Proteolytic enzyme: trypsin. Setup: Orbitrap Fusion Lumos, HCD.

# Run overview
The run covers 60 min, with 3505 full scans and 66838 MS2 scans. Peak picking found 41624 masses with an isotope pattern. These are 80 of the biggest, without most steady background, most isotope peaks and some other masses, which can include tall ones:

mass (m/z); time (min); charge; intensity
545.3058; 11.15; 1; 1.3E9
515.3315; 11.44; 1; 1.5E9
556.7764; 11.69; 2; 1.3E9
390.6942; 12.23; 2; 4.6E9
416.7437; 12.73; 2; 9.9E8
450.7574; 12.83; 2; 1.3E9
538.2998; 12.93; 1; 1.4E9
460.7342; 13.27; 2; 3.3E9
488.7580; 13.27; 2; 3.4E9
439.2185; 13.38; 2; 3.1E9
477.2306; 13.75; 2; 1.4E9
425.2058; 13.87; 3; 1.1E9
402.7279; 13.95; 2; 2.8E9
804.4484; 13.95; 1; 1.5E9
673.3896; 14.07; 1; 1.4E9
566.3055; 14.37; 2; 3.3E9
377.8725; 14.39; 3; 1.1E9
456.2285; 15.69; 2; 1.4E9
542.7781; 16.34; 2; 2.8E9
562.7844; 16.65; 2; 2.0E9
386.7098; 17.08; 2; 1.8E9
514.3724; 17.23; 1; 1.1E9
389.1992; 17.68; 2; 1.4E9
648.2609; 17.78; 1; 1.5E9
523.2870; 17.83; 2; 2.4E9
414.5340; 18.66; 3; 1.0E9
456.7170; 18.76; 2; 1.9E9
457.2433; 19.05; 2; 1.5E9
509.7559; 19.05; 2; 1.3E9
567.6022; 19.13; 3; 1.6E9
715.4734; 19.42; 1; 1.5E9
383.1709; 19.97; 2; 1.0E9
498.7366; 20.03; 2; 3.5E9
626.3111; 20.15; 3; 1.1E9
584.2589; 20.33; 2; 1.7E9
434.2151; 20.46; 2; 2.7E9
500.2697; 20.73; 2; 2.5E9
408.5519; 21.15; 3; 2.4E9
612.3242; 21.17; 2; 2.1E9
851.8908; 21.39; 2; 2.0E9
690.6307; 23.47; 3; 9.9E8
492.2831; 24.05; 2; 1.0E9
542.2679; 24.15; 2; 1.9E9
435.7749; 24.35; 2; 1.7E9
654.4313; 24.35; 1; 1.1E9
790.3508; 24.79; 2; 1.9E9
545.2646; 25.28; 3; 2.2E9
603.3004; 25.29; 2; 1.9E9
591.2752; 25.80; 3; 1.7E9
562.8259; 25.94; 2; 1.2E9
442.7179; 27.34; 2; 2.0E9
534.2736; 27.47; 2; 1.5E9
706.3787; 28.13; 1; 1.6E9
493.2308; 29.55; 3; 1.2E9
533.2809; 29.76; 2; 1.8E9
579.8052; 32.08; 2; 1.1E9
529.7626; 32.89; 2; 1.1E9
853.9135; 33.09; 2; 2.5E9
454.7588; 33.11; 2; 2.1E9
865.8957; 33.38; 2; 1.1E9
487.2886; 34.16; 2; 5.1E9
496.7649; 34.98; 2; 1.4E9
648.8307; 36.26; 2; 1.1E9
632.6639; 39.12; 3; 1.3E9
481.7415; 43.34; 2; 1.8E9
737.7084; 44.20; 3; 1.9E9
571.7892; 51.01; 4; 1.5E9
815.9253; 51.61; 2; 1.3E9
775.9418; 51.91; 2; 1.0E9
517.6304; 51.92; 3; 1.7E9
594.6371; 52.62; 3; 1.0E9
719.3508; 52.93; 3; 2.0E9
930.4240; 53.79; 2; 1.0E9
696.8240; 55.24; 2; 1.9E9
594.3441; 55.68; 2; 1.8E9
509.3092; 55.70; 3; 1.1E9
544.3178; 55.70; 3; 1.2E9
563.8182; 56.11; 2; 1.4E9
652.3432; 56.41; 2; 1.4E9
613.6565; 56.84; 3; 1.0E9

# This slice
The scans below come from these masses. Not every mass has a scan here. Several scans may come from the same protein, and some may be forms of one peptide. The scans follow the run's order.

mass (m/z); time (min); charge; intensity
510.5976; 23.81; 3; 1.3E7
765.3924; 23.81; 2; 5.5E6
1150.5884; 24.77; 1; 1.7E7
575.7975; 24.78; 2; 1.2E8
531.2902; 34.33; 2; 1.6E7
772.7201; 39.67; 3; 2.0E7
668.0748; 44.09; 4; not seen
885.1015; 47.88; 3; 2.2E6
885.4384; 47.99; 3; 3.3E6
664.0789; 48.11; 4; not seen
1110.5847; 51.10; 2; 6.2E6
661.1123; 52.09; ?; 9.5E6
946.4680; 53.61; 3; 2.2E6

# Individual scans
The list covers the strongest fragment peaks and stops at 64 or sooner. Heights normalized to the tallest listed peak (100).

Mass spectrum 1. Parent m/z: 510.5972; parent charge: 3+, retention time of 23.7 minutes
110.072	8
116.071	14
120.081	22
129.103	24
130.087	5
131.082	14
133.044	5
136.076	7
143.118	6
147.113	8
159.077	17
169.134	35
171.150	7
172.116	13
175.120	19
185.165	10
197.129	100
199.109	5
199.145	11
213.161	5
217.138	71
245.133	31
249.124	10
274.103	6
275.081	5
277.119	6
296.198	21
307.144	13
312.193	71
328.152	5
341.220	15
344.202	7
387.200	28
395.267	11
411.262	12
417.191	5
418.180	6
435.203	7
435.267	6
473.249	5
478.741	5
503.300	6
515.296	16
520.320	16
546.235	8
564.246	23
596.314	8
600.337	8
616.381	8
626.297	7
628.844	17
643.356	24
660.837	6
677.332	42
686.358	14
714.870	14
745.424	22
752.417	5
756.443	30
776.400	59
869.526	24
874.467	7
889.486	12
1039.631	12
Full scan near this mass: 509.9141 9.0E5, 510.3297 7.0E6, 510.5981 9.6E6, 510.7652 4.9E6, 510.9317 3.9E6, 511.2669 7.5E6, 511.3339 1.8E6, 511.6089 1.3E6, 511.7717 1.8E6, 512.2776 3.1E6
Annotated peaks: 175.120 = y1 +R | 387.200 = y3 +PD | 515.296 = y4 +K | 643.356 = y5 +Q | 756.443 = y6 +L | 869.526 = y7 +L | 435.267 = y7^2+ | 1039.631 = y9 +GL | 520.320 = y9^2+ | 600.337 = y10^2+ +C[Carbamidomethyl] | 628.844 = y11^2+ +G | 686.358 = y12^2+ +D | 714.870 = y13^2+ +G | 159.077 = b2 +TG | 274.103 = b3 +D | 131.082 = a2 | 275.081 = internal GC[Carbamidomethyl]G | 133.044 = Imm-C(cam)
Sequence: TGDGC[Carbamidomethyl]GLLLQKPDR [very high]
Likely co-fragmented peptide: FEELVQTR, charge 2, m/z 511.27; its peaks: 277.119 = b2 | 503.300 = y4 | 616.381 = y5 | 745.424 = y6 | 874.467 = y7

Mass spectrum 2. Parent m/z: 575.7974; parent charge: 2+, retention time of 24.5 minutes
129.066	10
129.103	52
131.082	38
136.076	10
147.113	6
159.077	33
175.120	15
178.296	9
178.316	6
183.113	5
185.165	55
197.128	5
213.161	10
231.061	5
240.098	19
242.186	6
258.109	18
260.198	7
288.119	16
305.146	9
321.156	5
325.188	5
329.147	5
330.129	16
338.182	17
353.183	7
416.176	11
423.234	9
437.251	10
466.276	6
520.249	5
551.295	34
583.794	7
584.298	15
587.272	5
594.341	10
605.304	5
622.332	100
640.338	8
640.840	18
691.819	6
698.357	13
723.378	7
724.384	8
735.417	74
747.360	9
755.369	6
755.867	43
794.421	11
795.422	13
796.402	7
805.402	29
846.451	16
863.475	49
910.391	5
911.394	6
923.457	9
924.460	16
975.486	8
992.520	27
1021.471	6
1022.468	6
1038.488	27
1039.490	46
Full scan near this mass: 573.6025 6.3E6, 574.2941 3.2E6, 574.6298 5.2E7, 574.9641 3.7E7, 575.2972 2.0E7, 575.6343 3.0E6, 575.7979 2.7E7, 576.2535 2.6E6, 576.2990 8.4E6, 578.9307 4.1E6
Annotated peaks: 175.120 = y1 +R | 338.182 = y2 +Y | 437.251 = y3 +V | 551.295 = y4 +N | 622.332 = y5 +A | 735.417 = y6 +L | 863.475 = y7 +Q | 992.520 = y8 +E | 159.077 = b2 +SA | 288.119 = b3 +E | 416.176 = b4 +Q | 321.156 = y2-NH3 | 605.304 = y5-NH3 | 846.451 = y7-NH3 | 975.486 = y8-NH3 | 131.082 = a2 | 240.098 = internal EQ-H2O | 258.109 = internal EQ | 329.147 = internal AEQ | 136.076 = Imm-Y
Sequence: SAEQLANVYR [very high]

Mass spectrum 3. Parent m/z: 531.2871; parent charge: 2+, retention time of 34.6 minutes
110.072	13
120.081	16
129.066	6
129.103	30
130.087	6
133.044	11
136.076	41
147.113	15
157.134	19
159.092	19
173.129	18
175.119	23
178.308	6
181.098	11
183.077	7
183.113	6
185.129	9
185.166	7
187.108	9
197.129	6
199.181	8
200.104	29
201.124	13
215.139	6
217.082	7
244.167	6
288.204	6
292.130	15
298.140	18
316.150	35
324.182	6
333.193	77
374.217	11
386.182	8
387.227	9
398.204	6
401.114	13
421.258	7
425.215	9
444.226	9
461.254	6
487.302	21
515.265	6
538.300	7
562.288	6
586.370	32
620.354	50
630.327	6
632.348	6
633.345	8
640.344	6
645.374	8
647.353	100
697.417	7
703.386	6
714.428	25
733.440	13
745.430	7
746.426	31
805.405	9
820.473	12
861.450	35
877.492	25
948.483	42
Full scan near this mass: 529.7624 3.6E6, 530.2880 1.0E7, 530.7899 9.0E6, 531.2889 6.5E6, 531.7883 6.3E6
Annotated peaks: 175.119 = y1 +R | 421.258 = y3 +FV | 647.353 = y5 +PE | 324.182 = y5^2+ | 746.426 = y6 +V | 861.450 = y7 +D | 948.483 = y8 +S | 201.124 = b2 +IS | 316.150 = b3 +D | 630.327 = y5-NH3 | 183.113 = b2-H2O | 298.140 = b3-H2O | 173.129 = a2 | 120.081 = Imm-F
Sequence: ISDVPEFVR [very high]

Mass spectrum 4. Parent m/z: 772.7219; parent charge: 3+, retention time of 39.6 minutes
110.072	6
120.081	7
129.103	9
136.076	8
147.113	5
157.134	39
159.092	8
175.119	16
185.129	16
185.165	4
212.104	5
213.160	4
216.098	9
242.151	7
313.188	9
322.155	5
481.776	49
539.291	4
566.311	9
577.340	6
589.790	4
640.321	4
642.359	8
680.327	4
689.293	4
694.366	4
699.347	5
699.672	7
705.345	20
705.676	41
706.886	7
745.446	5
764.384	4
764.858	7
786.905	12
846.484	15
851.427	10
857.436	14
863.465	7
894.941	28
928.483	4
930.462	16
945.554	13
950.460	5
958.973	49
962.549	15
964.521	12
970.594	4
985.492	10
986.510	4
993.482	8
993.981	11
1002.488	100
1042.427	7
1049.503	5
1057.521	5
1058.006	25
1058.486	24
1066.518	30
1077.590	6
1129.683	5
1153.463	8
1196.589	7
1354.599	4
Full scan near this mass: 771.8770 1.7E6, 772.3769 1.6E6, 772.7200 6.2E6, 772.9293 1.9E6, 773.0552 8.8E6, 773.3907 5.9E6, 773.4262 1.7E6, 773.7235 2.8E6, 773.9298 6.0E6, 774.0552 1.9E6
Annotated peaks: 175.119 = y1 +R | 962.549 = y7 | 481.776 = y7^2+ | 539.291 = y8^2+ +D | 706.886 = y11^2+ +HVV | 786.905 = y12^2+ +C[Carbamidomethyl] | 851.427 = y13^2+ +E | 894.941 = y14^2+ +S | 930.462 = y15^2+ +A | 958.973 = y16^2+ +G | 1002.488 = y17^2+ +S | 1066.518 = y18^2+ +Q | 185.129 = b2 +AL | 313.188 = b3 +Q | 1354.599 = b13 | 950.460 = y16-NH3^2+ | 993.482 = y17-H2O^2+ | 993.981 = y17-NH3^2+ | 1057.521 = y18-H2O^2+ | 1058.006 = y18-NH3^2+ | 157.134 = a2 | 216.098 = internal QS | 242.151 = internal LQ | 110.072 = Imm-H | 120.081 = Imm-F
Sequence: ALQSGASEC[Carbamidomethyl]HVVDLREEFIR [very high]

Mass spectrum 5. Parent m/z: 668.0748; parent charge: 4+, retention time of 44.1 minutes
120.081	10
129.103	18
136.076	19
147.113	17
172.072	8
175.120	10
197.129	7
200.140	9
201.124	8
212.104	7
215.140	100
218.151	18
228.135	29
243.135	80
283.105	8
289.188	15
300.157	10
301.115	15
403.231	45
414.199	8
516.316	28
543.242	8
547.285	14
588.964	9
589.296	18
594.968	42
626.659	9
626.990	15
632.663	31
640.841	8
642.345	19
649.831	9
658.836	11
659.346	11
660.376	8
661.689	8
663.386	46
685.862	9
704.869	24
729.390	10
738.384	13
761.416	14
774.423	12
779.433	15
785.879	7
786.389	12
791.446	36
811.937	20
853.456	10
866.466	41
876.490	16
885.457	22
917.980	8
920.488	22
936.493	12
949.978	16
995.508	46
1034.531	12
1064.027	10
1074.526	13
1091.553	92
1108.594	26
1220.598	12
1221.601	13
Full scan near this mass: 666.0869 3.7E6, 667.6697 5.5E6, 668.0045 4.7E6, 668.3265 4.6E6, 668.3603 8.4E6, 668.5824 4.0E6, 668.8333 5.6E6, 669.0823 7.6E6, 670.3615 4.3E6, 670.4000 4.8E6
Annotated peaks: 175.120 = y1 +R | 640.841 = y10^2+ | 704.869 = y11^2+ +Q | 761.416 = y12^2+ +I | 811.937 = y13^2+ +T | 885.457 = y14^2+ +M[Oxidation] | 949.978 = y15^2+ +E | 1064.027 = y17^2+ +DL | 243.135 = b2 +LE | 414.199 = b4 +NG | 543.242 = b5 +E | 853.456 = y14-CH4SO^2+ | 917.980 = y15-CH4SO^2+ | 215.140 = a2 | 283.105 = internal ENG-H2O | 301.115 = internal ENG
Sequence: LENGEDLEM[Oxidation]TIQLREEIAEQHR [high]
Likely co-fragmented peptide: AGVLESSFVAEVK, charge 2, m/z 668.36; its peaks: 147.113 = y1 | 228.135 = b3 | 779.433 = y7 | 866.466 = y8 | 995.508 = y9 | 1108.594 = y10

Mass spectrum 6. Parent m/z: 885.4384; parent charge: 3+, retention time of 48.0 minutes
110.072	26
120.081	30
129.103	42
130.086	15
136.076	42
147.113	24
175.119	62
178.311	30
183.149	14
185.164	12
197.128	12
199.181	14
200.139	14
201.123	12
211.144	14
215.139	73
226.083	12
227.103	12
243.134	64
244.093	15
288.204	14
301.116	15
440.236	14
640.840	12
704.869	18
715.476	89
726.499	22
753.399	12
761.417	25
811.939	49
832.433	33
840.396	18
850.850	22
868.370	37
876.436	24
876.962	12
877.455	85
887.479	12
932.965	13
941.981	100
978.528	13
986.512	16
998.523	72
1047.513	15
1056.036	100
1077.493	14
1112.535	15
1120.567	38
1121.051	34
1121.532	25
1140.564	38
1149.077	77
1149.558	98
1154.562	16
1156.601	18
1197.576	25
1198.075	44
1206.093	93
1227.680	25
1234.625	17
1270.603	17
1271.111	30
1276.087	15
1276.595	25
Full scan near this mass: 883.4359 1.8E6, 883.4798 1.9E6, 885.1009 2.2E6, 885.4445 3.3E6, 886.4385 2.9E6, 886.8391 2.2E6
Annotated peaks: 175.119 = y1 +R | 440.236 = y3 +QH | 753.399 = y6 +IAE | 640.840 = y10^2+ | 704.869 = y11^2+ +Q | 761.417 = y12^2+ +I | 811.939 = y13^2+ +T | 877.455 = y14^2+ +M | 941.981 = y15^2+ +E | 998.523 = y16^2+ +L | 1056.036 = y17^2+ +D | 1120.567 = y18^2+ +E | 1149.077 = y19^2+ +G | 1206.093 = y20^2+ +N | 1270.603 = y21^2+ +E | 243.134 = b2 +LE | 1149.558 = y9-H2O | 932.965 = y15-H2O^2+ | 1047.513 = y17-NH3^2+ | 1140.564 = y19-NH3^2+ | 1197.576 = y20-NH3^2+ | 215.139 = a2 | 226.083 = internal EN-H2O | 244.093 = internal EN | 301.116 = internal ENG | 110.072 = Imm-H | 1198.075 = y20-NH3^2+ iso1 | 1271.111 = y21^2+ iso1
Sequence: LENGEDLEMTIQLREEIAEQHR as its M+1 isotope [very high]

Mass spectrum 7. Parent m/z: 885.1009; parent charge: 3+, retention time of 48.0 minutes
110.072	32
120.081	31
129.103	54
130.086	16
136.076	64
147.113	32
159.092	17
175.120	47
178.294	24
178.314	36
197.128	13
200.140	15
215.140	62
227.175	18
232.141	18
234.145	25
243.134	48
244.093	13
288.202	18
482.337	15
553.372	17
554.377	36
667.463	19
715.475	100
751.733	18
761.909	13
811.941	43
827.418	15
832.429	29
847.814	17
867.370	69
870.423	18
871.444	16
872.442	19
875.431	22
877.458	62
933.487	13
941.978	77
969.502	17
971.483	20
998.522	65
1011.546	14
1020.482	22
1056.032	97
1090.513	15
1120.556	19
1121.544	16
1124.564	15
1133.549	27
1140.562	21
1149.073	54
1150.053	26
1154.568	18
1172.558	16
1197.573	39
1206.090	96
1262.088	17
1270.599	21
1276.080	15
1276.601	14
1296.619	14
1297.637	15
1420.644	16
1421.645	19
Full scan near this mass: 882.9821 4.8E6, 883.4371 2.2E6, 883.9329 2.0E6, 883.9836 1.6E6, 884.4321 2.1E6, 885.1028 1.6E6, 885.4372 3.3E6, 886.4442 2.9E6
Compared with scan 5, this peptide measures about 15.99 Da lighter. Shared peaks include that scan's b2, y1 and y13^2+. Moved by the same mass, divided by the ion's charge: scan 5's y14^2+ to 877.458, y15^2+ to 941.978, y17^2+ to 1056.032.
Annotated peaks: 175.120 = y1 +R | 811.941 = y13^2+ | 877.458 = y14^2+ +M | 941.978 = y15^2+ +E | 998.522 = y16^2+ +L | 1056.032 = y17^2+ +D | 1120.556 = y18^2+ +E | 1149.073 = y19^2+ +G | 1206.090 = y20^2+ +N | 1270.599 = y21^2+ +E | 243.134 = b2 +LE | 1140.562 = y19-NH3^2+ | 1197.573 = y20-NH3^2+ | 1262.088 = y21-NH3^2+ | 215.140 = a2 | 244.093 = internal EN | 110.072 = Imm-H
Sequence: LENGEDLEMTIQLREEIAEQHR [high]

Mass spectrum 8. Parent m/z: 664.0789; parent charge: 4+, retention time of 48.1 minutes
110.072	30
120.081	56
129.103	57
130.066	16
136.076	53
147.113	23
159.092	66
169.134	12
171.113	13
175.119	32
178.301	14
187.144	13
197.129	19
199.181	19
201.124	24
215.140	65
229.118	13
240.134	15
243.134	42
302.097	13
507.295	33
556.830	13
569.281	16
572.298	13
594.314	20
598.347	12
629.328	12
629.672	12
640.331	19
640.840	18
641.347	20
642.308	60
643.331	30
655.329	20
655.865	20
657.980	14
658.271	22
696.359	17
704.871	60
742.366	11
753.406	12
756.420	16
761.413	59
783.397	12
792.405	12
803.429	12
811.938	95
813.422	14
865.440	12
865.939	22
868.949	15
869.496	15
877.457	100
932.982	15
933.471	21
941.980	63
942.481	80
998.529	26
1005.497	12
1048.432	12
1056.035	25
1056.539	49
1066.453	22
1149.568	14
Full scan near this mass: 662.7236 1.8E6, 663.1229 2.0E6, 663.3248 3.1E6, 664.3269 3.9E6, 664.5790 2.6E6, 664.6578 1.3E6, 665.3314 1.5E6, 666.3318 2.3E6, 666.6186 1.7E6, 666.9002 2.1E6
Same neutral mass as scan 7, in a different charge state and at about the same time. Shared peaks include that scan's b2, y1, y13^2+, y14^2+, y15^2+, y16^2+ and y17^2+.
Annotated peaks: 175.119 = y1 +R | 569.281 = y4 +EQH | 753.406 = y6 +IA | 640.840 = y10^2+ | 704.871 = y11^2+ +Q | 761.413 = y12^2+ +I | 811.938 = y13^2+ +T | 877.457 = y14^2+ +M | 941.980 = y15^2+ +E | 998.529 = y16^2+ +L | 1056.035 = y17^2+ +D | 243.134 = b2 +LE | 658.271 = b6 | 696.359 = y11-NH3^2+ | 803.429 = y13-NH3^2+ | 868.949 = y14-NH3^2+ | 932.982 = y15-H2O^2+ | 933.471 = y15-NH3^2+ | 215.140 = a2 | 201.124 = internal DL-CO | 229.118 = internal DL | 302.097 = internal GED | 110.072 = Imm-H | 641.347 = y10^2+ iso1 | 942.481 = y15^2+ iso1 | 1056.539 = y17^2+ iso1
Sequence: LENGEDLEMTIQLREEIAEQHR [very high]

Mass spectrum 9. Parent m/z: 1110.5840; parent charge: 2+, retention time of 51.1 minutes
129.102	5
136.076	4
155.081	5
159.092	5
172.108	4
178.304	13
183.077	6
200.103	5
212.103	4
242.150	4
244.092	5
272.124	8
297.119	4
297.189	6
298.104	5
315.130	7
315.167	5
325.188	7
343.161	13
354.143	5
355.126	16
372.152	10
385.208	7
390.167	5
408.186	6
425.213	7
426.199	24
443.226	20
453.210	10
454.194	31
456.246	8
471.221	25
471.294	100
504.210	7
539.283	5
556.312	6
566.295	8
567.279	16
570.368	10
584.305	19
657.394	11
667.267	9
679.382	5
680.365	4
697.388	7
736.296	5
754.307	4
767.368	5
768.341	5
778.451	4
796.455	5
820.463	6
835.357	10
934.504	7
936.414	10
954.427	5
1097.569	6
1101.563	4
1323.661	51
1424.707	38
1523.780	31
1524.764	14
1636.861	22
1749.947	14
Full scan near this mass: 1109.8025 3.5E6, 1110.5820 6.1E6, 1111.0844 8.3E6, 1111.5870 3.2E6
Annotated peaks: 471.294 = y5 | 570.368 = y6 +V | 657.394 = y7 +S | 820.463 = y8 +Y | 934.504 = y9 +N | 1097.569 = y10 +Y | 1323.661 = y12 +PE | 1424.707 = y13 +T | 1523.780 = y14 +V | 1636.861 = y15 +I | 1749.947 = y16 +I | 200.103 = b2 +QA | 315.130 = b3 +D | 372.152 = b4 +G | 471.221 = b5 +V | 584.305 = b6 +I | 697.388 = b7 +I | 796.455 = b8 +V | 129.102 = y1-H2O | 183.077 = b2-NH3 | 297.119 = b3-H2O | 298.104 = b3-NH3 | 354.143 = b4-H2O | 355.126 = b4-NH3 | 453.210 = b5-H2O | 454.194 = b5-NH3 | 566.295 = b6-H2O | 567.279 = b6-NH3 | 679.382 = b7-H2O | 680.365 = b7-NH3 | 778.451 = b8-H2O | 172.108 = a2 | 443.226 = a5 | 556.312 = a6 | 155.081 = internal PG | 212.103 = internal PGG | 244.092 = internal ADG | 272.124 = internal DGV | 325.188 = internal PGGL | 343.161 = internal ADGV | 385.208 = internal DGVI | 390.167 = internal PEY | 504.210 = internal PEYN | 754.307 = internal PEYNYS | 136.076 = Imm-Y
Sequence: QADGVIIVTPEYNYSVPGGLK [very high]

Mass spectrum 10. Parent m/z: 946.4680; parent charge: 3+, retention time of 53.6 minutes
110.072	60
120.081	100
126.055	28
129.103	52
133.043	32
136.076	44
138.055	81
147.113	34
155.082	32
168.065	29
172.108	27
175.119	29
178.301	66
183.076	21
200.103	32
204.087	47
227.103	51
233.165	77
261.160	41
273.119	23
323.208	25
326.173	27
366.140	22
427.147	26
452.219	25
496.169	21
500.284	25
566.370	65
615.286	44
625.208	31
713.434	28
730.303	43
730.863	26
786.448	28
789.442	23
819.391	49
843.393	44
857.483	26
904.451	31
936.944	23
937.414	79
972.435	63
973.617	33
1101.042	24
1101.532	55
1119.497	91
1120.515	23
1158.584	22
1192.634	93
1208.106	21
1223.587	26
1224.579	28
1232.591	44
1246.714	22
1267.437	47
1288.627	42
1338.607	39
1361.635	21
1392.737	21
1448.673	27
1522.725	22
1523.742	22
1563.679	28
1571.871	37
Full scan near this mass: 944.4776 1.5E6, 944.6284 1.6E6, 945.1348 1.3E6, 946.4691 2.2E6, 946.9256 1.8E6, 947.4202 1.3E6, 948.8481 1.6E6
Annotated peaks: 147.113 = y1 +K | 789.442 = y7 | 904.451 = y8 +D | 1223.587 = y11 +GDF | 1338.607 = y12 +D | 1522.725 = y14 +AI | 1101.042 = y21^2+ | 1208.106 = y23^2+ +TL | 1361.635 = y25^2+ +FC[Carbamidomethyl] | 261.160 = b2 +LF | 129.103 = y1-H2O | 233.165 = a2 | 110.072 = Imm-H | 120.081 = Imm-F | 133.043 = Imm-C(cam)
Sequence: LFC[Carbamidomethyl]TLGGNIHTVAIDGDFDAC[Carbamidomethyl]QALVK as its M+2 isotope [high]

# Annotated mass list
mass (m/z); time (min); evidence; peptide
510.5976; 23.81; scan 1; TGDGC[Carbamidomethyl]GLLLQKPDR
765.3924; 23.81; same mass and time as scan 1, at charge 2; TGDGC[Carbamidomethyl]GLLLQKPDR
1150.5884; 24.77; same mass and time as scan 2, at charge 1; SAEQLANVYR
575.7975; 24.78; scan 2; SAEQLANVYR
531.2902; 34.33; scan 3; ISDVPEFVR
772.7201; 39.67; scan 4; ALQSGASEC[Carbamidomethyl]HVVDLREEFIR
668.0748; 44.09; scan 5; LENGEDLEM[Oxidation]TIQLREEIAEQHR
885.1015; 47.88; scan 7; LENGEDLEMTIQLREEIAEQHR
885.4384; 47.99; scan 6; LENGEDLEMTIQLREEIAEQHR as its M+1 isotope
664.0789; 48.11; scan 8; LENGEDLEMTIQLREEIAEQHR
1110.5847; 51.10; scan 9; QADGVIIVTPEYNYSVPGGLK
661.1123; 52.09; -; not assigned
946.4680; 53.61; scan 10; LFC[Carbamidomethyl]TLGGNIHTVAIDGDFDAC[Carbamidomethyl]QALVK as its M+2 isotope